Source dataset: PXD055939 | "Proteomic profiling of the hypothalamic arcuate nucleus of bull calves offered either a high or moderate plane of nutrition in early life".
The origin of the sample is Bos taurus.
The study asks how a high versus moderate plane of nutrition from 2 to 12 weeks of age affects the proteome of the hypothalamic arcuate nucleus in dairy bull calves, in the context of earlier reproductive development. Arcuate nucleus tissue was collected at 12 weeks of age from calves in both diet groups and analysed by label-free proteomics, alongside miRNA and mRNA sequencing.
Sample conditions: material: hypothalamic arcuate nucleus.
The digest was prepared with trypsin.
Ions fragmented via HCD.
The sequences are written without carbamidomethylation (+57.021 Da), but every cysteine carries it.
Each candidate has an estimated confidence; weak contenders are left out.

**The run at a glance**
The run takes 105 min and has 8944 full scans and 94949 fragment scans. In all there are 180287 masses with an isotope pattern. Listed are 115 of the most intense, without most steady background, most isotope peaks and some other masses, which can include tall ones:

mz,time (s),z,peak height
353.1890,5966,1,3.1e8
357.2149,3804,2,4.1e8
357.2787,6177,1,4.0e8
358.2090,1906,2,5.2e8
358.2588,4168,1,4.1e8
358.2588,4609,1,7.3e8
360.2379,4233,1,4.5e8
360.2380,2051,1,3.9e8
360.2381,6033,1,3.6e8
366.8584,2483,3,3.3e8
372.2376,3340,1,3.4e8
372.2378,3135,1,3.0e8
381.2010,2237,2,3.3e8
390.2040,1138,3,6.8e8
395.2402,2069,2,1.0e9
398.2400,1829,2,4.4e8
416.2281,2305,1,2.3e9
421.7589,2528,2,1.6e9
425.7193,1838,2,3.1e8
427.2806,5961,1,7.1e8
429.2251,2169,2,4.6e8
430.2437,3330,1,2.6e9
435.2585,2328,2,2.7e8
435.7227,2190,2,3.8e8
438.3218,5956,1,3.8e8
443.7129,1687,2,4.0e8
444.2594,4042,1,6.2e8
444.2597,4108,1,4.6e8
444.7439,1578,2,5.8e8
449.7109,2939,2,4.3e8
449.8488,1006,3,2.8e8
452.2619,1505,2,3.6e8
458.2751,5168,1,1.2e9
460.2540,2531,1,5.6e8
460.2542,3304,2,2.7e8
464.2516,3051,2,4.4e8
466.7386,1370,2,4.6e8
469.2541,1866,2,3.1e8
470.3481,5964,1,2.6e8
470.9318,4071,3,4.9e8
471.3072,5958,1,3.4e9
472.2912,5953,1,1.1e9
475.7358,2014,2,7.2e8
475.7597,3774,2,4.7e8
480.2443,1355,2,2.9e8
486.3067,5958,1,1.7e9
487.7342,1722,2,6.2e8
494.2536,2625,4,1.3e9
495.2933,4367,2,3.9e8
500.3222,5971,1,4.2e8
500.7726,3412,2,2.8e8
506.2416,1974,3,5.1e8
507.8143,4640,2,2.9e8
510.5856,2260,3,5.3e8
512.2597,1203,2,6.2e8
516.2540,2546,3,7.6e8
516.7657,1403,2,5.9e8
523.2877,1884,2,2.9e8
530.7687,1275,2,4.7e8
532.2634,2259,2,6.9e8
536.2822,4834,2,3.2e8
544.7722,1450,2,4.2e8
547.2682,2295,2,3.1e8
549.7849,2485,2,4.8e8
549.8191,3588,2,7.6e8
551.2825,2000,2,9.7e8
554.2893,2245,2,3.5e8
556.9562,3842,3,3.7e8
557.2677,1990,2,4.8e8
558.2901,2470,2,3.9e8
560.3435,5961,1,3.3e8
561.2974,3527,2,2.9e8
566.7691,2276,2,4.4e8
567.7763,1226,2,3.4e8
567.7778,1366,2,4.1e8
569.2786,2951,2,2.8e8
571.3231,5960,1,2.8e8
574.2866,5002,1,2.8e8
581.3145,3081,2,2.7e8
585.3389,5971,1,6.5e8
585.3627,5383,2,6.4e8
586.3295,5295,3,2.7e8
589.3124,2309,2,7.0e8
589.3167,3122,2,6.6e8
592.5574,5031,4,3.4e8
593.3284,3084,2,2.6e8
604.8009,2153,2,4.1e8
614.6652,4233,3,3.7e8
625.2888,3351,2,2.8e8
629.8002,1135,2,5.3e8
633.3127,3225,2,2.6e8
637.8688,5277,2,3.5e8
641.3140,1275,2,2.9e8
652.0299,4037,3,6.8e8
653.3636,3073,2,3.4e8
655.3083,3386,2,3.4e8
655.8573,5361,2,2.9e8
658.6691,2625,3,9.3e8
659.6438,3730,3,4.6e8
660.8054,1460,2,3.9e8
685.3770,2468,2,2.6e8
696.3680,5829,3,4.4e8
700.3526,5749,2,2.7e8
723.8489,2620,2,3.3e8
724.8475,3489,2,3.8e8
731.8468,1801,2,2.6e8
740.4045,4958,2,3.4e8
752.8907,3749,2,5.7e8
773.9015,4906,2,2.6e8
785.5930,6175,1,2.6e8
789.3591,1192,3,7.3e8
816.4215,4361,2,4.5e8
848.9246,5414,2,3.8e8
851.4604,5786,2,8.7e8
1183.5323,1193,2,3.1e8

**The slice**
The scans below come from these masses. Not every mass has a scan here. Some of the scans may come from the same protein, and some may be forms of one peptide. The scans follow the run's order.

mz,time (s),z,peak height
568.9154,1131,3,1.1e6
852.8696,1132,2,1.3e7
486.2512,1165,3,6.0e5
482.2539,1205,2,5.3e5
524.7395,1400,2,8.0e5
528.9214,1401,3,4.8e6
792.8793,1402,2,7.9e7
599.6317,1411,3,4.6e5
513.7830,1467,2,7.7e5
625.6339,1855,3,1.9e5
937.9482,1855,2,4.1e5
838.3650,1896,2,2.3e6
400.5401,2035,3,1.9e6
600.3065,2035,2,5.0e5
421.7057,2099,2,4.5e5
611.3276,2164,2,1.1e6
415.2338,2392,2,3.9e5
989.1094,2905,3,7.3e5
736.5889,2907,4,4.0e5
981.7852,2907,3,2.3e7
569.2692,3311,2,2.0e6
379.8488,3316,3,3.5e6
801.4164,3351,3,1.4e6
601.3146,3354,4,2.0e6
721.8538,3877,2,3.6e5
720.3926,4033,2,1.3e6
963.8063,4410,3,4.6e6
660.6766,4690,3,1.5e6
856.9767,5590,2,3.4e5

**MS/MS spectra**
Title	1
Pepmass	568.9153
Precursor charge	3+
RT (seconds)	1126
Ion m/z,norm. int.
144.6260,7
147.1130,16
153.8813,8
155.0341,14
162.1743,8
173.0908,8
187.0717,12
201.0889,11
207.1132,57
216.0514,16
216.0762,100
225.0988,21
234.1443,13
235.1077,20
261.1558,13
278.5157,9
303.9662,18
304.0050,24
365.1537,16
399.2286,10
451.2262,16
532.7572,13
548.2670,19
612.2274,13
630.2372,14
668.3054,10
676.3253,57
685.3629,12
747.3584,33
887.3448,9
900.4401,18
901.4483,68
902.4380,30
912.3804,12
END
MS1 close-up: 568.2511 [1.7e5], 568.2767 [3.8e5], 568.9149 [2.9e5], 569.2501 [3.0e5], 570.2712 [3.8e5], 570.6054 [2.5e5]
Matches:
1) EAGEGGEAEGAAGASAEGGK (prob. 0.90)
Source protein: Myristoylated alanine-rich C-kinase substrate (MARCKS, P12624)
Annotation: y1 (147.1130), y3 (261.1558), y6 (548.2670), y8 (676.3253), y9 (747.3584), b2 (201.0889), b7 (630.2372), b10 (887.3448), b7-H2O (612.2274), a2 (173.0908)

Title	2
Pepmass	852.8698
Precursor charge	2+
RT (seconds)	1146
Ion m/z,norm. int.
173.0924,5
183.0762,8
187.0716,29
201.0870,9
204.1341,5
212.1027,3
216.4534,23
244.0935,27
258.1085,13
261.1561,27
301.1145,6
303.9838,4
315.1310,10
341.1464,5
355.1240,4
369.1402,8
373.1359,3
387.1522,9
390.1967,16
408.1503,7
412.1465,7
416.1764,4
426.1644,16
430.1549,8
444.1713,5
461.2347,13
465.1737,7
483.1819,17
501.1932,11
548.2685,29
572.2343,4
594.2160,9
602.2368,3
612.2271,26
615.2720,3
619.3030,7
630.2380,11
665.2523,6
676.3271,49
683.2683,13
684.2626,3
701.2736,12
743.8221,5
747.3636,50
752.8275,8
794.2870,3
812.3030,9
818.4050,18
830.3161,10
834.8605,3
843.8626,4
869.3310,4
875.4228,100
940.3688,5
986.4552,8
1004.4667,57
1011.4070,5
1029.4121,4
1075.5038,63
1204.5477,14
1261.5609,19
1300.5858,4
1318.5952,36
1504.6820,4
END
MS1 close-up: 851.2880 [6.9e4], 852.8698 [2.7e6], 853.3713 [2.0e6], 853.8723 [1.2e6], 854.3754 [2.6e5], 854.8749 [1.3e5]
Same neutral mass as scan 1, at another charge and at about the same time. Recurring here: scan 1's b2, b7, y3, y6, y8 and y9.
Matches:
1) EAGEGGEAEGAAGASAEGGK (prob. 0.99)
Source protein: Myristoylated alanine-rich C-kinase substrate (MARCKS, P12624)
Annotation: y2 (204.1341), y3 (261.1561), y4 (390.1967), y5 (461.2347), y6 (548.2685), y7 (619.3030), y8 (676.3271), y9 (747.3636), y10 (818.4050), y11 (875.4228), y12 (1004.4667), y13 (1075.5038), y14 (1204.5477), y15 (1261.5609), y16 (1318.5952), y18++ (752.8275), b2 (201.0870), b3 (258.1085), b4 (387.1522), b5 (444.1713), b6 (501.1932), b7 (630.2380), b8 (701.2736), b9 (830.3161), b12 (1029.4121), y12-H2O (986.4552), y16-H2O (1300.5858), y18-H2O++ (743.8221), b2-H2O (183.0762), b4-H2O (369.1402), b5-H2O (426.1644), b6-H2O (483.1819), b7-H2O (612.2271), b8-H2O (683.2683), b9-H2O (812.3030), b10-H2O (869.3310), b11-H2O (940.3688), b12-H2O (1011.4070), a2 (173.0924), a5 (416.1764), p-H2O++ (843.8626), GE internal (187.0716), GEG internal (244.0935), GEGG internal (301.1145), AGEG internal (315.1310), EGGE internal (373.1359)

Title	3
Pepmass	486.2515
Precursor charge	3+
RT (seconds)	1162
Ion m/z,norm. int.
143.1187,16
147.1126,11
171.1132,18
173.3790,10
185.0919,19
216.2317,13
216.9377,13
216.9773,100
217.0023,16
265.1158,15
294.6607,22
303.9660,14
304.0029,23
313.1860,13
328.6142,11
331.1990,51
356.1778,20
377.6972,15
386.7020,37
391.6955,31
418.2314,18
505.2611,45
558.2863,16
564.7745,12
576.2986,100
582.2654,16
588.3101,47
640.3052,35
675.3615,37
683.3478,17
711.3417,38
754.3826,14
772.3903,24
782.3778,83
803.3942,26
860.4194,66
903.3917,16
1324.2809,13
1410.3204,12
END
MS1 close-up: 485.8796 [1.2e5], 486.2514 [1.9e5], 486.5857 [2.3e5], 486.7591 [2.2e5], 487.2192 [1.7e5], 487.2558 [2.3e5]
Matches:
1) AERPGEAAVASSPSK (prob. 0.99)
Source protein: Myristoylated alanine-rich C-kinase substrate (MARCKS, P12624)
Annotation: y1 (147.1126), y3 (331.1990), y4 (418.2314), y5 (505.2611), y6 (576.2986), y7 (675.3615), b6 (640.3052), b7 (711.3417), b7++ (356.1778), b8 (782.3778), b8++ (391.6955), y3-H2O (313.1860), y6-H2O (558.2863), a7 (683.3478), a8 (754.3826), AV-CO internal (143.1187), AV internal (171.1132), SP internal (185.0919)

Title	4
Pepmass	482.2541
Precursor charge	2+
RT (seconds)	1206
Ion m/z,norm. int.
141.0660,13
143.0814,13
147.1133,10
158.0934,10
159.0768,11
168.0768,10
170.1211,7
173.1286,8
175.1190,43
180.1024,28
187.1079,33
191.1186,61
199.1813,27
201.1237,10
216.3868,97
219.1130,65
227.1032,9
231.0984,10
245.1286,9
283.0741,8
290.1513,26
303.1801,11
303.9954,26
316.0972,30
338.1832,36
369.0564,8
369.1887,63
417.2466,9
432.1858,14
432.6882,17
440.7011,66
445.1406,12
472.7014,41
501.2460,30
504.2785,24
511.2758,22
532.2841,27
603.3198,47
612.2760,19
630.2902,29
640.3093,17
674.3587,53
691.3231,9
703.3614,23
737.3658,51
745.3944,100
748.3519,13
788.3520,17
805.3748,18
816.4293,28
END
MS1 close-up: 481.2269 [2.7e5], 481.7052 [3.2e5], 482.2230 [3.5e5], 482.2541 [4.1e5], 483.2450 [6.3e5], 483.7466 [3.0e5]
Matches:
1) FAAAATQQR (prob. 0.99)
Source protein: Copine-3 (CPNE3, A5PJY9)
Annotation: y1 (175.1190), y2 (303.1801), y4 (532.2841), y5 (603.3198), y6 (674.3587), y7 (745.3944), y8 (816.4293), b2 (219.1130), b3 (290.1513), y1-NH3 (158.0934), a2 (191.1186)

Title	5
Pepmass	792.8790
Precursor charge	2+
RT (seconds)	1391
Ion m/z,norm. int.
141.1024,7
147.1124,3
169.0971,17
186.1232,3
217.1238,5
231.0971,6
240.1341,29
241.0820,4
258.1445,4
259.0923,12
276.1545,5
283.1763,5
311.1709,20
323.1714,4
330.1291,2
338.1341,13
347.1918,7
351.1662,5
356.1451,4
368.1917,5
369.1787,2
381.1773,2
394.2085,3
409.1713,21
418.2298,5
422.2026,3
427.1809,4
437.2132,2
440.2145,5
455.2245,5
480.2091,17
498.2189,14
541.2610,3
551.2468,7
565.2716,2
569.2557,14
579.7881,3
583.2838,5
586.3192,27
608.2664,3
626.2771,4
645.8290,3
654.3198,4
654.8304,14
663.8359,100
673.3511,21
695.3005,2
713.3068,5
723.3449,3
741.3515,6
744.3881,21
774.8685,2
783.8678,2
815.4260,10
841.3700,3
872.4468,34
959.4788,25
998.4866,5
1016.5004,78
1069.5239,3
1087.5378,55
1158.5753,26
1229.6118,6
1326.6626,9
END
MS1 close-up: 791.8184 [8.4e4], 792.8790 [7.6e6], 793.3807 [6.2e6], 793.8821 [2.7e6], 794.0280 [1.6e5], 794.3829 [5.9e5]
Matches:
1) EEPAAAGSGAASPAAAEK (prob. 0.99)
Source protein: Myristoylated alanine-rich C-kinase substrate (MARCKS, P12624)
Annotation: y1 (147.1124), y2 (276.1545), y3 (347.1918), y4 (418.2298), y6 (586.3192), y7 (673.3511), y8 (744.3881), y9 (815.4260), y10 (872.4468), y11 (959.4788), y12 (1016.5004), y13 (1087.5378), y14 (1158.5753), y14++ (579.7881), y15 (1229.6118), y16 (1326.6626), y16++ (663.8359), b2 (259.0923), b3 (356.1451), b4 (427.1809), b5 (498.2189), b6 (569.2557), b7 (626.2771), b8 (713.3068), b10 (841.3700), y2-H2O (258.1445), y12-H2O (998.4866), y13-H2O (1069.5239), y16-H2O++ (654.8304), b2-H2O (241.0820), b3-H2O (338.1341), b4-H2O (409.1713), b5-H2O (480.2091), b6-H2O (551.2468), b7-H2O (608.2664), b8-H2O (695.3005), a2 (231.0971), a6 (541.2610), p-H2O++ (783.8678), PA-CO internal (141.1024), PA internal (169.0971), PAA internal (240.1341), PAAA internal (311.1709), PAAAG internal (368.1917), EPAA internal (369.1787), PAAAE internal (440.2145), PAAAGS internal (455.2245)

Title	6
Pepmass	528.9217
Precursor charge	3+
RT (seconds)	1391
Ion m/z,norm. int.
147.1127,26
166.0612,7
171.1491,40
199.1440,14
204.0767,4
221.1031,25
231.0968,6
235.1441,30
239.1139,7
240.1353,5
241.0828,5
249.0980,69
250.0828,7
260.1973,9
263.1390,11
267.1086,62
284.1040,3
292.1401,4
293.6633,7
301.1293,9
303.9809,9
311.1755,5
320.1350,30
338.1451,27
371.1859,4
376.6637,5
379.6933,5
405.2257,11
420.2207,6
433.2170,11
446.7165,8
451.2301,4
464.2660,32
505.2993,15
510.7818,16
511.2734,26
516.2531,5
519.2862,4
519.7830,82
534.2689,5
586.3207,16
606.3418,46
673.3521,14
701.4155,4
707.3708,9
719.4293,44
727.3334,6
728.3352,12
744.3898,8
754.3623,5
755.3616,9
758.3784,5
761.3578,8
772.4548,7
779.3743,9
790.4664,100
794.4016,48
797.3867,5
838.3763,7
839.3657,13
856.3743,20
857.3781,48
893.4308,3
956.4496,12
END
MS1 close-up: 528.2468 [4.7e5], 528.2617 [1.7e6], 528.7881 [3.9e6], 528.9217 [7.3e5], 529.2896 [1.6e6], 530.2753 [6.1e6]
Same neutral mass as scan 5, in a different charge state and at about the same time. The peaks in common include scan 5's y1, y6, y7 and y8.
Matches:
1) EEPAAAGSGAASPAAAEK (prob. 0.60)
2) something else (prob. 0.40)
Source protein: Myristoylated alanine-rich C-kinase substrate (MARCKS, P12624), if the peptide is right
Annotation: y1 (147.1127), y6 (586.3207), y6++ (293.6633), y7 (673.3521), y8 (744.3898), b2-H2O (241.0828), a2 (231.0968)
Further peaks fit a co-eluting peptide: EHALTSGTIK [z=2] - y2 (260.1973), b2 (267.1086), b3 (338.1451), b4 (451.2301), y5 (505.2993), y6 (606.3418), y7 (719.4293), y8 (790.4664)

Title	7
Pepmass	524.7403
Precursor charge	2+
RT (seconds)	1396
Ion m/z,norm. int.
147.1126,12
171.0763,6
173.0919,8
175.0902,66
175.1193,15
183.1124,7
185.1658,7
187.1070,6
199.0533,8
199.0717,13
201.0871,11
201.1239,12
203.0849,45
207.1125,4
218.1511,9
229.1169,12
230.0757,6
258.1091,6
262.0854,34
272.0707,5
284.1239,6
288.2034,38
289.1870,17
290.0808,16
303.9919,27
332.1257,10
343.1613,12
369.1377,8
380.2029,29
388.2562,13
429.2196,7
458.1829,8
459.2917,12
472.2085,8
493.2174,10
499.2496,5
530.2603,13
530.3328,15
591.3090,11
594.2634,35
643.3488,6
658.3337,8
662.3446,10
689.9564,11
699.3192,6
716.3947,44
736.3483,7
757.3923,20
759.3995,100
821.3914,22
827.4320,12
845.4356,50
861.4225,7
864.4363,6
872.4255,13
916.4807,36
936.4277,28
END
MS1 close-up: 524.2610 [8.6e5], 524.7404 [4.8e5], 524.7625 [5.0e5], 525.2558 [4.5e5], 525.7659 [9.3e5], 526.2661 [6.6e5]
Matches:
1) CEPASTDLR (prob. 0.99)
Source protein: SH3-containing GRB2-like protein 3-interacting protein 1 (SGIP1, A0AAA9TPM3)
Annotation: y1 (175.1193), y2 (288.2034), y5 (591.3090), y6 (662.3446), y7 (759.3995), y7++ (380.2029), b2 (290.0808), b2-H2O (272.0707), a2 (262.0854)
Further peaks fit a co-eluting peptide: MAEGEAAVAAK [z=2] - y1 (147.1126), b2 (203.0849), y2 (218.1511), y3 (289.1870), b3 (332.1257), y4 (388.2562), y5 (459.2917), y6 (530.3328), y8 (716.3947), y9 (845.4356)

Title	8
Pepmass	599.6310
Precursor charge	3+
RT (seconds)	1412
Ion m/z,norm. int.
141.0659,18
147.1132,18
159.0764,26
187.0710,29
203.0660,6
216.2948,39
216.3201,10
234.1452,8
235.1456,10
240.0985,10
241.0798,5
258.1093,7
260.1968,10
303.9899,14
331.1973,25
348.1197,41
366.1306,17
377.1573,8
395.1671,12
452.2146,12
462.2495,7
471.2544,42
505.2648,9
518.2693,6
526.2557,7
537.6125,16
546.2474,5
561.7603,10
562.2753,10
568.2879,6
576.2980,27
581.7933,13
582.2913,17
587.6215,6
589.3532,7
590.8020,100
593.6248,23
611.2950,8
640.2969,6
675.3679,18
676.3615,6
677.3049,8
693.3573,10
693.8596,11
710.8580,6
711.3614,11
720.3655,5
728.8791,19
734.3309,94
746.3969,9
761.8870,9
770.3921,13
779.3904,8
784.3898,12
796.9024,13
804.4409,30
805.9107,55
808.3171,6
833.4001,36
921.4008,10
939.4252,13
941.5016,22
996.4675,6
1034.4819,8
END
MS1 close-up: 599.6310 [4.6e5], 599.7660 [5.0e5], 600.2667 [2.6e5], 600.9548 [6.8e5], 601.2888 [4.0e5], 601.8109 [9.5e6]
Against scan 3, the neutral mass is about 340.14 Da heavier. The peaks in common include scan 3's y1, y3, y5, y6 and y7. Moved by the same mass, divided by the ion's charge: scan 3's b8++ to 561.7603 (b12++ here).
Matches:
1) GEAT[Dehydrated]AERPGEAAVASSPSK (prob. 0.90)
Source protein: Myristoylated alanine-rich C-kinase substrate (MARCKS, P12624)
Annotation: y1 (147.1132), y2 (234.1452), y3 (331.1973), y5 (505.2648), y6 (576.2980), y7 (675.3679), y8 (746.3969), y14++ (693.3573), y15++ (728.8791), y16++ (770.3921), y17++ (805.9107), y17+++ (537.6125), b2 (187.0710), b3 (258.1093), b12++ (561.7603), b13++ (611.2950), y15-NH3++ (720.3655), y16-NH3++ (761.8870), y17-H2O++ (796.9024), b3-H2O (240.0985), b9-H2O (833.4001), a2 (159.0764), p-H2O+++ (593.6248), y14++ 13C (693.8596)

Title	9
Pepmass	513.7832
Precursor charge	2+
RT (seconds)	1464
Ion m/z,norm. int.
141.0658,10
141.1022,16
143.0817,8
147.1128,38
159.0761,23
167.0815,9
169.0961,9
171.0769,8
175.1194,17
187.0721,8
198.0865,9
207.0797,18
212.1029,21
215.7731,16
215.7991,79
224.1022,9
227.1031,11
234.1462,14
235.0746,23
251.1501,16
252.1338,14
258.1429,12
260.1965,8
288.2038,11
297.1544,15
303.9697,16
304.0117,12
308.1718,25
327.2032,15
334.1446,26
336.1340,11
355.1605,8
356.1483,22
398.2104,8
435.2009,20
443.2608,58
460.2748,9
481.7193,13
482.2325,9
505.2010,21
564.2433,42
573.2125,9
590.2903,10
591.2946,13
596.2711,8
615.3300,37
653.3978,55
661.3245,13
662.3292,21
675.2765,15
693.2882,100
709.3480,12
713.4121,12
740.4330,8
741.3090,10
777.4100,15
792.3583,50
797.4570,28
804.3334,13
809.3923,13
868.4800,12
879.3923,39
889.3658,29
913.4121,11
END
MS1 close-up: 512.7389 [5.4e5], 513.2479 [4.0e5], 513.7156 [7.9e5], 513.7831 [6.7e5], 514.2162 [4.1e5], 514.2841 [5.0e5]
Matches:
1) ASAGSPLPAQK (prob. 0.99)
Source protein: Tuberin (TSC2, A0A3Q1MMP5)
Annotation: y1 (147.1128), y4 (443.2608), y6 (653.3978), y6++ (327.2032), y7 (740.4330), y8 (797.4570), y9 (868.4800), b2 (159.0761), y2-NH3 (258.1429), b2-H2O (141.0658), b3-H2O (212.1029), PAQ internal (297.1544)

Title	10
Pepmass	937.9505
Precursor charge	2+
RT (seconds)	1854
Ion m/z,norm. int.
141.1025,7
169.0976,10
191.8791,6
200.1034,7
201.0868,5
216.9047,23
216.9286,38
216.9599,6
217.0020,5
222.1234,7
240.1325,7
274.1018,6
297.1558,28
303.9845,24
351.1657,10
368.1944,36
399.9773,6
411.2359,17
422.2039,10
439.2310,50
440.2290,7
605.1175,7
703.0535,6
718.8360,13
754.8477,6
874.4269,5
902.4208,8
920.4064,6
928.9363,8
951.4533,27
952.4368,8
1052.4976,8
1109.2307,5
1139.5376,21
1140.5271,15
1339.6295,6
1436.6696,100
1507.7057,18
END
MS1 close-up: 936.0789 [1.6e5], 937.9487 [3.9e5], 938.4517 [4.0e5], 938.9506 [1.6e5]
Matches:
1) APAQAPAESTPTYETGQR (prob. 0.99)
Source protein: Tuberin (TSC2, A0A3Q1MMP5)
Annotation: y8 (951.4533), y9 (1052.4976), y10 (1139.5376), y12 (1339.6295), y13 (1436.6696), y13++ (718.8360), y14 (1507.7057), y17++ (902.4208), b2 (169.0976), b3 (240.1325), b4 (368.1944), b5 (439.2310), b3-H2O (222.1234), b4-NH3 (351.1657), b5-NH3 (422.2039), a2 (141.1025), a5 (411.2359), p-H2O++ (928.9363), AQ internal (200.1034), AE internal (201.0868), PAQ internal (297.1558)

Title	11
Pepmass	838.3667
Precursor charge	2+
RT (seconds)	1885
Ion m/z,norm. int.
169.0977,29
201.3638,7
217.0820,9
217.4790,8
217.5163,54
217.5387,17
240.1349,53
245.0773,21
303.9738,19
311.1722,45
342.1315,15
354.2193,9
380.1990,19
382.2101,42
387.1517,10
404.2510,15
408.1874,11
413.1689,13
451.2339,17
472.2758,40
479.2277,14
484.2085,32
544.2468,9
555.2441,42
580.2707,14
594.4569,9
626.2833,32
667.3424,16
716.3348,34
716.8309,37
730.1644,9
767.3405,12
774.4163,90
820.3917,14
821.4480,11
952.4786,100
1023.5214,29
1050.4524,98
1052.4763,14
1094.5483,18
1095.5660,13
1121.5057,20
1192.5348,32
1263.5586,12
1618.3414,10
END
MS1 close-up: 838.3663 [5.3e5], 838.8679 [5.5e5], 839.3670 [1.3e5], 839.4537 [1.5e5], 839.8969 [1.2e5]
Matches:
1) DEPAAAAPDAGAS[Phospho]PVEK (prob. 0.95)
Source protein: Myristoylated alanine-rich C-kinase substrate (MARCKS, P12624)
Annotation: y4 (472.2758), y7 (767.3405), y10 (1050.4524), y11 (1121.5057), y12 (1192.5348), y13 (1263.5586), y15++ (716.3348), b2 (245.0773), b3 (342.1315), b4 (413.1689), b5 (484.2085), b6 (555.2441), b7 (626.2833), y10-H3PO4 (952.4786), y11-H3PO4 (1023.5214), y12-H3PO4 (1094.5483), y15-H3PO4++ (667.3424), a2 (217.0820), PA internal (169.0977), PAA internal (240.1349), PAAA internal (311.1722), PAAAA internal (382.2101), y15++ 13C (716.8309)

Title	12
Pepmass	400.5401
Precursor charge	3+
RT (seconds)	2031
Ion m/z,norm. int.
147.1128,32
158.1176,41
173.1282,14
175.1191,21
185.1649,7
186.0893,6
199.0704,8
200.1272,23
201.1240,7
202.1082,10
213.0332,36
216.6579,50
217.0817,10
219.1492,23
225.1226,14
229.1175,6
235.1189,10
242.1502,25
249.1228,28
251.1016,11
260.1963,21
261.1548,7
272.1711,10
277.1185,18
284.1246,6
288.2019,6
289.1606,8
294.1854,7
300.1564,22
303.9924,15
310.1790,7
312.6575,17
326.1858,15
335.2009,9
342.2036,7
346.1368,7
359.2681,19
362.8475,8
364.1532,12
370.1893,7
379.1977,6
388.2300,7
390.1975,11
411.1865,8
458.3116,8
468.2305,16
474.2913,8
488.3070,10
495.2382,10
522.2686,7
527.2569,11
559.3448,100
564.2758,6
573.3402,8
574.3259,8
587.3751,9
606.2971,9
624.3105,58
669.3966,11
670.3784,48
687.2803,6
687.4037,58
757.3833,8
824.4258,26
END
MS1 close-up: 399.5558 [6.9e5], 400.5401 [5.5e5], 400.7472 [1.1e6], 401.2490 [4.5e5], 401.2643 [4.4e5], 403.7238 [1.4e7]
Matches:
1) VFESLPHENK (prob. 0.99)
Source protein: Cystatin-B (CSTB, P25417) (or a close relative)
Annotation: y1 (147.1128), y2 (261.1548), y3 (390.1975), y4 (527.2569), y5 (624.3105), y5++ (312.6575), y7 (824.4258), y5-H2O (606.2971), y8-H2O++ (468.2305), a2 (219.1492)

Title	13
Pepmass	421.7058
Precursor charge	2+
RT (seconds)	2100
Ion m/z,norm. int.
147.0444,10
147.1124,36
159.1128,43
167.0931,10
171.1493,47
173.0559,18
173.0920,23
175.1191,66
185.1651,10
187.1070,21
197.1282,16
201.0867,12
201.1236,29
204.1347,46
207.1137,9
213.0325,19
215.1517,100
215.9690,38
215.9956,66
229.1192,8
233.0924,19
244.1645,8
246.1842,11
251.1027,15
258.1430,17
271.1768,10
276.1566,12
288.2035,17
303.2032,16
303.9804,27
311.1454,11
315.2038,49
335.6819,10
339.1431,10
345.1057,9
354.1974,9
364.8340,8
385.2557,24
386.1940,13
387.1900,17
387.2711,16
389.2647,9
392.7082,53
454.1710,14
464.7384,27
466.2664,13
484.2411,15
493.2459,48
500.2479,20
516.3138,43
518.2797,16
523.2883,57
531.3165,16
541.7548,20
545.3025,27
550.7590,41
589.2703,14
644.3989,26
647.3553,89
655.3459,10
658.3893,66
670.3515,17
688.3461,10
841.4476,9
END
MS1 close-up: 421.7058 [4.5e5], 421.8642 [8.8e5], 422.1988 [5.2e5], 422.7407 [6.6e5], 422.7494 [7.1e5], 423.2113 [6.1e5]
Matches:
1) GDFGYVGK (prob. 0.90)
Source protein: Collagen type V alpha 3 chain (COL5A3, F1MJQ6)
Annotation: y1 (147.1124), y2 (204.1347), y3 (303.2032), y4 (466.2664), y5 (523.2883), y6 (670.3515), y6++ (335.6819), b2 (173.0559), y2-NH3 (187.1070)

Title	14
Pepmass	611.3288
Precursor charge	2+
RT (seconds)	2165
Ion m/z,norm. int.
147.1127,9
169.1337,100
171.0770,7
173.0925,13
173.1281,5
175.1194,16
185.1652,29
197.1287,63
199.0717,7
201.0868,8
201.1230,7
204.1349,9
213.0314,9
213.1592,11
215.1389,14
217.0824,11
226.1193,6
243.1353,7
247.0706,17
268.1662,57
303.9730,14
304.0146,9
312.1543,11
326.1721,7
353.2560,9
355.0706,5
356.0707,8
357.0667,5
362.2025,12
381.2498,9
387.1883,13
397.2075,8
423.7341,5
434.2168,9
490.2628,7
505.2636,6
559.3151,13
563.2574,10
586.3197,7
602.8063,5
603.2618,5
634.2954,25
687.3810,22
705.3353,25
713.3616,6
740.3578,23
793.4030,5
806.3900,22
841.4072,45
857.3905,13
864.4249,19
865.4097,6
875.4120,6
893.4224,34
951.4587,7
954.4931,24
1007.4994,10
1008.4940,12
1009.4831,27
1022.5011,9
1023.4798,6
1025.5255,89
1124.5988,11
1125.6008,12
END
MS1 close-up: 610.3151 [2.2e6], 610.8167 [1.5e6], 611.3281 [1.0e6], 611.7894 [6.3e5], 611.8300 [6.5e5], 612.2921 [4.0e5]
Matches:
1) PVALTSYQTNK (prob. 0.99)
Source protein: Cystatin-B (CSTB, P25417) (or a close relative)
Annotation: y1 (147.1127), y3 (362.2025), y4 (490.2628), y6 (740.3578), y7 (841.4072), y8 (954.4931), y9 (1025.5255), y10 (1124.5988), b2 (197.1287), b3 (268.1662), b4 (381.2498), y9-NH3 (1008.4940), a2 (169.1337), a4 (353.2560), LT internal (215.1389), y10 13C (1125.6008)

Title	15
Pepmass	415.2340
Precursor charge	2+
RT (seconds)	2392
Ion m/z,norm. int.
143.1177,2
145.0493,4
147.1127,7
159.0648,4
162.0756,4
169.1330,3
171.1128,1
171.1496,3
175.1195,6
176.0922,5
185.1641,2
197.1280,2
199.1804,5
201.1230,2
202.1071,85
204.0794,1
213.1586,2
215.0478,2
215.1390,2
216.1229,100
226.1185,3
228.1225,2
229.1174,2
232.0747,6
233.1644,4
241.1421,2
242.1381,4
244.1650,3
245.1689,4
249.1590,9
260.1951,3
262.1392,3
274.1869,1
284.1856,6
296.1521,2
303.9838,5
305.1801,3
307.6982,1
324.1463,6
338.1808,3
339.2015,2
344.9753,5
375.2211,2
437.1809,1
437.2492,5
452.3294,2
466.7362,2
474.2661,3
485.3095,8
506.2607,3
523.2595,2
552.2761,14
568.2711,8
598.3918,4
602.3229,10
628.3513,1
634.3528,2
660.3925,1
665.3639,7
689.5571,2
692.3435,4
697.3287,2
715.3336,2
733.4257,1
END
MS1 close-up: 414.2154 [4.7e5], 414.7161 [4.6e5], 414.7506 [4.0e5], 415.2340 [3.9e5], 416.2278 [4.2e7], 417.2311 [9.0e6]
Matches:
1) ACLPQIK (prob. 0.85)
2) something else (prob. 0.15)
Source protein: Copine-3 (CPNE3, A5PJY9)
Annotation: y1 (147.1127), y2 (260.1951), y4 (485.3095), y5 (598.3918), b2 (232.0747), a2 (204.0794)

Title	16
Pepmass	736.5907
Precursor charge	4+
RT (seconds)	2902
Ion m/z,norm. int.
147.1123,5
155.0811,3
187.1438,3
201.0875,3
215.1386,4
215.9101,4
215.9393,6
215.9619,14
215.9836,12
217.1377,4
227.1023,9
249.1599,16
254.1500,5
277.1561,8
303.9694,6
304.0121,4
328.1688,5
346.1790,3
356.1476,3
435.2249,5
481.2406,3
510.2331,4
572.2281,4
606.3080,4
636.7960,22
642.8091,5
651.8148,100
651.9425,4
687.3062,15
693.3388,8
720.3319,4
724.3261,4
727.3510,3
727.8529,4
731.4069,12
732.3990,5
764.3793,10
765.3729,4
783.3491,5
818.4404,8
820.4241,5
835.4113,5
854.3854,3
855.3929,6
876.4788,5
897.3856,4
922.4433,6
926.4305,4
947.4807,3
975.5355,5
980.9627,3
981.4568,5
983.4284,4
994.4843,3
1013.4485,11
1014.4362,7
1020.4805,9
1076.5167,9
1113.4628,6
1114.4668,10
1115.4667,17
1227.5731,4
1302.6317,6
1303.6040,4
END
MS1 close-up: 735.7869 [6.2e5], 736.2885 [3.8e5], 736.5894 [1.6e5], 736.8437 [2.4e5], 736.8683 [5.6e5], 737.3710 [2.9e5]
Matches:
1) EAPVEGEAAEPGSPTAAEGEAASAASSTSSPK (prob. 0.90)
Source protein: Myristoylated alanine-rich C-kinase substrate (MARCKS, P12624)
Annotation: y1 (147.1123), y6 (606.3080), y7 (693.3388), y8 (764.3793), y9 (835.4113), y10 (922.4433), y22++ (980.9627), b2 (201.0875), b8 (783.3491), b9 (854.3854), b10 (983.4284), y22++ 13C (981.4568)

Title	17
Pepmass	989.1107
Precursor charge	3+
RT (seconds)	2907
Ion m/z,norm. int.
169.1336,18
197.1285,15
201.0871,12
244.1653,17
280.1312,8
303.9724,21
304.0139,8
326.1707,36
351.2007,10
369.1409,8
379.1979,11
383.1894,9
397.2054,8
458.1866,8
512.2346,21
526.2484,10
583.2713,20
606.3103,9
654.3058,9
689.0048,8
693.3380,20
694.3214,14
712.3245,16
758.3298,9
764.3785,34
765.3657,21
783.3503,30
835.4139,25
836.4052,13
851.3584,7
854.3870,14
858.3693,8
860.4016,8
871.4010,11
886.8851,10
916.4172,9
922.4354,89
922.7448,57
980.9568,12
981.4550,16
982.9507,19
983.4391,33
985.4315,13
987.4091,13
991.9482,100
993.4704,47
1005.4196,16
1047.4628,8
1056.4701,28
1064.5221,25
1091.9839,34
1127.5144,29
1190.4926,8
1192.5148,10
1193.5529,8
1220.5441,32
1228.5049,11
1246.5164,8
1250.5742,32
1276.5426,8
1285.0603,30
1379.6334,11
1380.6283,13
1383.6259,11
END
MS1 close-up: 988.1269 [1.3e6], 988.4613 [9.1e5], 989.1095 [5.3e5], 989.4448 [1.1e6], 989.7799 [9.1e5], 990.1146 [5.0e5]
Against scan 16, this peptide measures about 21.98 Da heavier. Recurring here: scan 16's b8, b9, y6, y7, y8, y9, y10 and y22++. Shifted by that mass: scan 16's b10 to 1005.4196.
Matches:
1) EAPVEGEAAEPGSPTAAEGEAASAASSTSSPK and a sodium ion in place of a proton (+21.982 Da), position not fixed by the fragments (prob. 0.90)
Source protein: Myristoylated alanine-rich C-kinase substrate (MARCKS, P12624)
Annotation: y2 (244.1653), y6 (606.3103), y7 (693.3380), y8 (764.3785), y9 (835.4139), y10 (922.4354), y11 (993.4704), y12 (1064.5221), y13 (1193.5529), y14 (1250.5742), y15 (1379.6334), y19++ (860.4016), y22++ (980.9568), y23++ (1056.4701), y24++ (1091.9839), y25++ (1127.5144), y27++ (1220.5441), y28++ (1285.0603), b2 (201.0871), b4 (397.2054), b5 (526.2484), b6 (583.2713), b7 (712.3245), b8 (783.3503), b9 (854.3870), b10 (1005.4196), b13 (1246.5164), y23-H2O++ (1047.4628), y28-NH3++ (1276.5426), b3-H2O (280.1312), b4-H2O (379.1979), b10-H2O (987.4091), b13-H2O (1228.5049), p-NH3+++ (983.4391), PV-CO internal (169.1336), PV internal (197.1285), PVE internal (326.1707), PVEG internal (383.1894), PVEGE internal (512.2346), y22++ 13C (981.4550), y15 13C (1380.6283)

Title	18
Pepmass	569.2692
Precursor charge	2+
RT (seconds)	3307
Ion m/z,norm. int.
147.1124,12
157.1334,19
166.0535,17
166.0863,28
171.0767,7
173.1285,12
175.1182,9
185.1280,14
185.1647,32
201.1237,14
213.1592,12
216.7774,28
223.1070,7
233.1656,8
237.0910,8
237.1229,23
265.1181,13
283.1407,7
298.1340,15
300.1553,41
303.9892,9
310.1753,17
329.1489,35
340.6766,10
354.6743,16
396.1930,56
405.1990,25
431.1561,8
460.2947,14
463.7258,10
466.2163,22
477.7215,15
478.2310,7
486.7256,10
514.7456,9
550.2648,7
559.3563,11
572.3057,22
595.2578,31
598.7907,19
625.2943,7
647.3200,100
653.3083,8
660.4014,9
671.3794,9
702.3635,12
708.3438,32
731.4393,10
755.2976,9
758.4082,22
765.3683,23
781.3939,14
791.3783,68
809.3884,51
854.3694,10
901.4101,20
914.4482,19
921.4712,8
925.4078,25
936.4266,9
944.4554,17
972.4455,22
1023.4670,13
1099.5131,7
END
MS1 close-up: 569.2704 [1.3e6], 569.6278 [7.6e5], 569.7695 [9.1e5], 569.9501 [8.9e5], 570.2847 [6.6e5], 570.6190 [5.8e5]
Matches:
1) GRHDELTYF (prob. 0.98)
Source protein: Cystatin-B (CSTB, P25417)
Annotation: y1 (166.0863), y2 (329.1489), b4 (466.2163), b5 (595.2578), b5++ (298.1340), b6 (708.3438), b6++ (354.6743), b7 (809.3884), b7++ (405.1990), b8 (972.4455), b8++ (486.7256), b7-H2O (791.3783), b7-H2O++ (396.1930), b8-H2O++ (477.7215), a7 (781.3939), a8 (944.4554)

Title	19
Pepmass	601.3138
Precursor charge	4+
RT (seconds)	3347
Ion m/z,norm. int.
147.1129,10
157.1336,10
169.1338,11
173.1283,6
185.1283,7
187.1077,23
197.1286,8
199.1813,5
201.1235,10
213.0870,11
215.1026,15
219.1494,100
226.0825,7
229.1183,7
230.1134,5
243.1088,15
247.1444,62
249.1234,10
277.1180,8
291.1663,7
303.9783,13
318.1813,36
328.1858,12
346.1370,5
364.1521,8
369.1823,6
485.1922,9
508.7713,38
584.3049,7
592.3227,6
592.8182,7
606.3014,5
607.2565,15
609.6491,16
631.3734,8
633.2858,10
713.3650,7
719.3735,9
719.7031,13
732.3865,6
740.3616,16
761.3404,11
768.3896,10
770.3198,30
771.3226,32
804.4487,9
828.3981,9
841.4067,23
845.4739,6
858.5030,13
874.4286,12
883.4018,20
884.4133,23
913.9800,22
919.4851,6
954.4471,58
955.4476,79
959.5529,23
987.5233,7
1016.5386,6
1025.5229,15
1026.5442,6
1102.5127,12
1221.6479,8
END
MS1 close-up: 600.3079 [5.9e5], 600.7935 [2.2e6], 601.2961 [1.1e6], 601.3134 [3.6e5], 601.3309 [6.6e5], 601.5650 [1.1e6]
Against scan 14, this peptide measures about 1180.58 Da heavier. The peaks in common include that scan's y1, y6, y7 and y9.
Matches:
1) VFESLPHENKPVALTSYQTNK (prob. 0.90)
Source protein: Cystatin-B (CSTB, P25417) (or a close relative)
Annotation: y1 (147.1129), y6 (740.3616), y7 (841.4067), y9 (1025.5229), y11 (1221.6479), y13++ (732.3865), y16++ (913.9800), y16+++ (609.6491), y19+++ (719.3735), y20+++ (768.3896), b2 (247.1444), a2 (219.1494), FES-H2O internal (346.1370), FES internal (364.1521), PHENK internal (606.3014), y19+++ 13C (719.7031)
Further peaks fit a co-eluting peptide: VFALYSDEEK [z=2] - b3 (318.1813), y5 (607.2565), y6 (770.3198), y7 (883.4018), y8 (954.4471)

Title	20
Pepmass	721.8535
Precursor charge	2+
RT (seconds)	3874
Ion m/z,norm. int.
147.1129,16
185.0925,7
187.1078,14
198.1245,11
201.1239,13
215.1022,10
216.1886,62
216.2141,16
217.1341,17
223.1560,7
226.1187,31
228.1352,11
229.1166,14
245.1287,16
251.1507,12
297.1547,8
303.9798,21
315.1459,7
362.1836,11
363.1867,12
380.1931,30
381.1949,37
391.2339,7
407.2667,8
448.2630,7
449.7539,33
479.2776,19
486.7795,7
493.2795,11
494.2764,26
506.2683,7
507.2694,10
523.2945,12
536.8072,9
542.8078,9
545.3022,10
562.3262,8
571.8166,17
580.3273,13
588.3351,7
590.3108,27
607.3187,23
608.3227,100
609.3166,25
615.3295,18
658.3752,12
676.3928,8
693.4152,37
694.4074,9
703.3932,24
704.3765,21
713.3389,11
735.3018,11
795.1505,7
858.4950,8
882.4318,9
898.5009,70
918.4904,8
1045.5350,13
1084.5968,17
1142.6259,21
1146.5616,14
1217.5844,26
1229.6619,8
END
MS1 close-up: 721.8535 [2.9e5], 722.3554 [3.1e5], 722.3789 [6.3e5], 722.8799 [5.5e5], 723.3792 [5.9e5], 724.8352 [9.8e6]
Matches:
1) PQATYYNVDMLK (prob. 0.99)
Source protein: SH3-containing GRB2-like protein 3-interacting protein 1 (SGIP1, A0AAA9TPM3)
Annotation: y1 (147.1129), y3 (391.2339), y4 (506.2683), y7 (882.4318), y9 (1146.5616), y10 (1217.5844), b2 (226.1187), b3 (297.1547), b4-H2O (380.1931), a2 (198.1245), p-NH3++ (713.3389)

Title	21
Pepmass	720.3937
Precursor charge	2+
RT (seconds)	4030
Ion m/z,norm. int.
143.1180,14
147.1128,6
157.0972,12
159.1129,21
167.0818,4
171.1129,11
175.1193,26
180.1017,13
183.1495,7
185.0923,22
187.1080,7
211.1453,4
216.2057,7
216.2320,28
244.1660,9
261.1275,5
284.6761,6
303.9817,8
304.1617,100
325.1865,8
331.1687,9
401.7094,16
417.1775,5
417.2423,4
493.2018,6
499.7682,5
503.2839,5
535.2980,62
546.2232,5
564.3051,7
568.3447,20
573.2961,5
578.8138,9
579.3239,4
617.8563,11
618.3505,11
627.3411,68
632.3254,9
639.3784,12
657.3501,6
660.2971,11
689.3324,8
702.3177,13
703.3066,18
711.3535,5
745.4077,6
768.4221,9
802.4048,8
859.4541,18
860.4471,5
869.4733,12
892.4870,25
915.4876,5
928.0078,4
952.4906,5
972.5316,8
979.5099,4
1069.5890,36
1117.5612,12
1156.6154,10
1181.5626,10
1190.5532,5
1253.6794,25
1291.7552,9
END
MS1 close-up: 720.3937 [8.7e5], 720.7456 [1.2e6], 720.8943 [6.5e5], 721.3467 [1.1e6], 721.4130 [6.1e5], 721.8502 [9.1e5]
Matches:
1) SVPSPLNLEEVQK (prob. 0.99)
Source protein: SH3-containing GRB2-like protein 3-interacting protein 1 (SGIP1, A0AAA9TPM3)
Annotation: y1 (147.1128), y4 (503.2839), y5 (632.3254), y6 (745.4077), y7 (859.4541), y8 (972.5316), y9 (1069.5890), y9++ (535.2980), y10 (1156.6154), y10++ (578.8138), y11 (1253.6794), y11++ (627.3411), b2 (187.1080), a2 (159.1129), PLN internal (325.1865)
Further peaks fit a co-eluting peptide: IM[Oxidation]NDQLM[Oxidation]FLER [z=2] - y1 (175.1193), b2 (261.1275), y2 (304.1617), y3 (417.2423), y5 (711.3535), y7 (952.4906), y9 (1181.5626)

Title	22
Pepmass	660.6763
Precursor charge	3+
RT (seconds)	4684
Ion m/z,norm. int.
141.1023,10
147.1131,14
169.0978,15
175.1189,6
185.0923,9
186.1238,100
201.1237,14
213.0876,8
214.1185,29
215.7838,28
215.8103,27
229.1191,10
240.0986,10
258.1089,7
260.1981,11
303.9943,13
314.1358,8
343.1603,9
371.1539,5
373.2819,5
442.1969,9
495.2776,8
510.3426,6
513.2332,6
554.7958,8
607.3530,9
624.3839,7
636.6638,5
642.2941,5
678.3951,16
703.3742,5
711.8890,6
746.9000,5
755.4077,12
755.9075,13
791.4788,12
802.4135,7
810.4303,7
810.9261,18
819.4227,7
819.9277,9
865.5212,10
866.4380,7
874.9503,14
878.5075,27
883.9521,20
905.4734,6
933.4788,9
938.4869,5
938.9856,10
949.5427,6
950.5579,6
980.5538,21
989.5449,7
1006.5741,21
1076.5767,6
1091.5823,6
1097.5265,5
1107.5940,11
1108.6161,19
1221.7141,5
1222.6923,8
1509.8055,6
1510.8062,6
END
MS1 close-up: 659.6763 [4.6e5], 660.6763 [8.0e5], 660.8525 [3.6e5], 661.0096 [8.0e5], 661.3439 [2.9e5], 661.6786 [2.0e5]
Matches:
1) NVEQSSNLQDQLNHLLK (prob. 0.99)
Source protein: BLOC-1-related complex subunit 7 (BORCS7, Q2KIB7)
Annotation: y1 (147.1131), y2 (260.1981), y3 (373.2819), y4 (510.3426), y5 (624.3839), y7 (865.5212), y8 (980.5538), y9 (1108.6161), y10 (1221.7141), y12++ (711.8890), y13 (1509.8055), y13++ (755.4077), y14++ (819.4227), y15++ (883.9521), y16++ (933.4788), b2 (214.1185), b3 (343.1603), y5-NH3 (607.3530), y9-NH3 (1091.5823), y12-NH3++ (703.3742), y13-NH3++ (746.9000), y14-H2O++ (810.4303), y14-NH3++ (810.9261), y15-H2O++ (874.9503), a2 (186.1238), VE-CO internal (201.1237), VE internal (229.1191), EQ-H2O internal (240.0986), EQ internal (258.1089), y13++ 13C (755.9075), y14++ 13C (819.9277), y13 13C (1510.8062)
Further peaks fit a co-eluting peptide: DPTGASIALFTAR [z=2] - y1 (175.1189), b2 (213.0876), b3 (314.1358), b4 (371.1539), b5 (442.1969), y6 (678.3951), y7 (791.4788), y8 (878.5075), y9 (949.5427), y10 (1006.5741)

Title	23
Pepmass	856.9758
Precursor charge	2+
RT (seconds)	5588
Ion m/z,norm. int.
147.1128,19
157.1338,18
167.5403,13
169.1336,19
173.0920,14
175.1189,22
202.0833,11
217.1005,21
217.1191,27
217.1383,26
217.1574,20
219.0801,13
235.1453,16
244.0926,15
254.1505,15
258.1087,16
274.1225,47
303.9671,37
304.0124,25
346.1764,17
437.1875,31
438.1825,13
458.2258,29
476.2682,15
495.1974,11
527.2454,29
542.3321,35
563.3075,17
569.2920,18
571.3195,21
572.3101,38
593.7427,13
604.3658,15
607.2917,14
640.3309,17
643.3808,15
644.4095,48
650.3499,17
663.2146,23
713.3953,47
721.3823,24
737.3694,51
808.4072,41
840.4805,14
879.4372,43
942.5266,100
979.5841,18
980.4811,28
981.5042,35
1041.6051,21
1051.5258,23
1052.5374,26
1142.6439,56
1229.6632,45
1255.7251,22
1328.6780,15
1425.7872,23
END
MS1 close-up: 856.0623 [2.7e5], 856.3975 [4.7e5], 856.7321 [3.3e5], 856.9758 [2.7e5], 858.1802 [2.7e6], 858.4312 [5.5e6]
Matches:
1) SAADLISLPATVEGLQK (prob. 0.90)
Source protein: EF-hand calcium binding domain 14 (EFCAB14, E1BKH6)
Annotation: y1 (147.1128), y9 (942.5266), y11 (1142.6439), y12 (1255.7251), b5 (458.2258), y11-NH3++ (563.3075), b7-H2O (640.3309)
Further peaks fit a co-eluting peptide: LCYVALDFEQEM[Oxidation]ATAASSSSLEK [z=3] - b2 (274.1225), b3 (437.1875), b5 (607.2917), y7 (737.3694), y8 (808.4072), y9 (879.4372), y11 (1051.5258)

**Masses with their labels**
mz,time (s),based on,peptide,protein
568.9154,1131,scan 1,EAGEGGEAEGAAGASAEGGK,MARCKS
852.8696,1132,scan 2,EAGEGGEAEGAAGASAEGGK,MARCKS
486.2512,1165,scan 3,AERPGEAAVASSPSK,MARCKS
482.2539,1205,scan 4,FAAAATQQR,CPNE3
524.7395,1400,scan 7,CEPASTDLR,SGIP1
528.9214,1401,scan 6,EEPAAAGSGAASPAAAEK (uncertain),"MARCKS, if the peptide is right"
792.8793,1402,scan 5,EEPAAAGSGAASPAAAEK,MARCKS
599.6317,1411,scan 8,GEAT[Dehydrated]AERPGEAAVASSPSK,MARCKS
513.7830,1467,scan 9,ASAGSPLPAQK,TSC2
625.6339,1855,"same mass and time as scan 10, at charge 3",APAQAPAESTPTYETGQR,TSC2
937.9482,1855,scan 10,APAQAPAESTPTYETGQR,TSC2
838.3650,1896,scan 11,DEPAAAAPDAGAS[Phospho]PVEK,MARCKS
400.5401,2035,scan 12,VFESLPHENK,CSTB (or a close relative)
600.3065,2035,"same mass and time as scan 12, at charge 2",VFESLPHENK,CSTB (or a close relative)
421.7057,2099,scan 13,GDFGYVGK,COL5A3
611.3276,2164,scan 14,PVALTSYQTNK,CSTB (or a close relative)
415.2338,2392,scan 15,ACLPQIK,CPNE3
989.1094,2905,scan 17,EAPVEGEAAEPGSPTAAEGEAASAASSTSSPK with a sodium ion in place of a proton (+21.982 Da) (unlocalised),MARCKS
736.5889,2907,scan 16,EAPVEGEAAEPGSPTAAEGEAASAASSTSSPK,MARCKS
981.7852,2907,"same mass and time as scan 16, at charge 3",EAPVEGEAAEPGSPTAAEGEAASAASSTSSPK,MARCKS
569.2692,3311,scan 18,GRHDELTYF,CSTB
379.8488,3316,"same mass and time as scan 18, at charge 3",GRHDELTYF,CSTB
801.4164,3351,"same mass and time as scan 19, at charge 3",VFESLPHENKPVALTSYQTNK,CSTB (or a close relative)
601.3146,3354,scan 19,VFESLPHENKPVALTSYQTNK,CSTB (or a close relative)
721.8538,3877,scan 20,PQATYYNVDMLK,SGIP1
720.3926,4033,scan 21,SVPSPLNLEEVQK,SGIP1
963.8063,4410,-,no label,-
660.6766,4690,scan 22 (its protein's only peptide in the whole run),NVEQSSNLQDQLNHLLK,BORCS7 (rests on one peptide)
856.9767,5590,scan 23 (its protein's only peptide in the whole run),SAADLISLPATVEGLQK,EFCAB14 (rests on one peptide)

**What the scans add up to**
- Scans 1, 2, 3, 5, 8, 11, 16 and 17: 6 peptides of Myristoylated alanine-rich C-kinase substrate (MARCKS, P12624). These scans cover residues 12-30, 70-136 and 176-195 of its 333 residues. Scan 6 may belong here too.
- Scans 4 and 15: 2 peptides of Copine-3 (CPNE3, A5PJY9). These scans cover residues 384-390 and 407-415 of its 533 residues.
- Scans 7, 20 and 21: 3 peptides of SH3-containing GRB2-like protein 3-interacting protein 1 (SGIP1, A0AAA9TPM3). These scans cover residues 393-405, 688-699 and 720-728 of its 852 residues.
- Scans 9 and 10: 2 peptides of Tuberin (TSC2, A0A3Q1MMP5). These scans cover residues 1126-1136 and 1777-1794 of its 1808 residues.
- Scans 12, 14, 18 and 19: 4 peptides of Cystatin-B (CSTB, P25417). These scans cover residues 69-98 of its 98 residues. 3 of the peptides could also come from a close relative.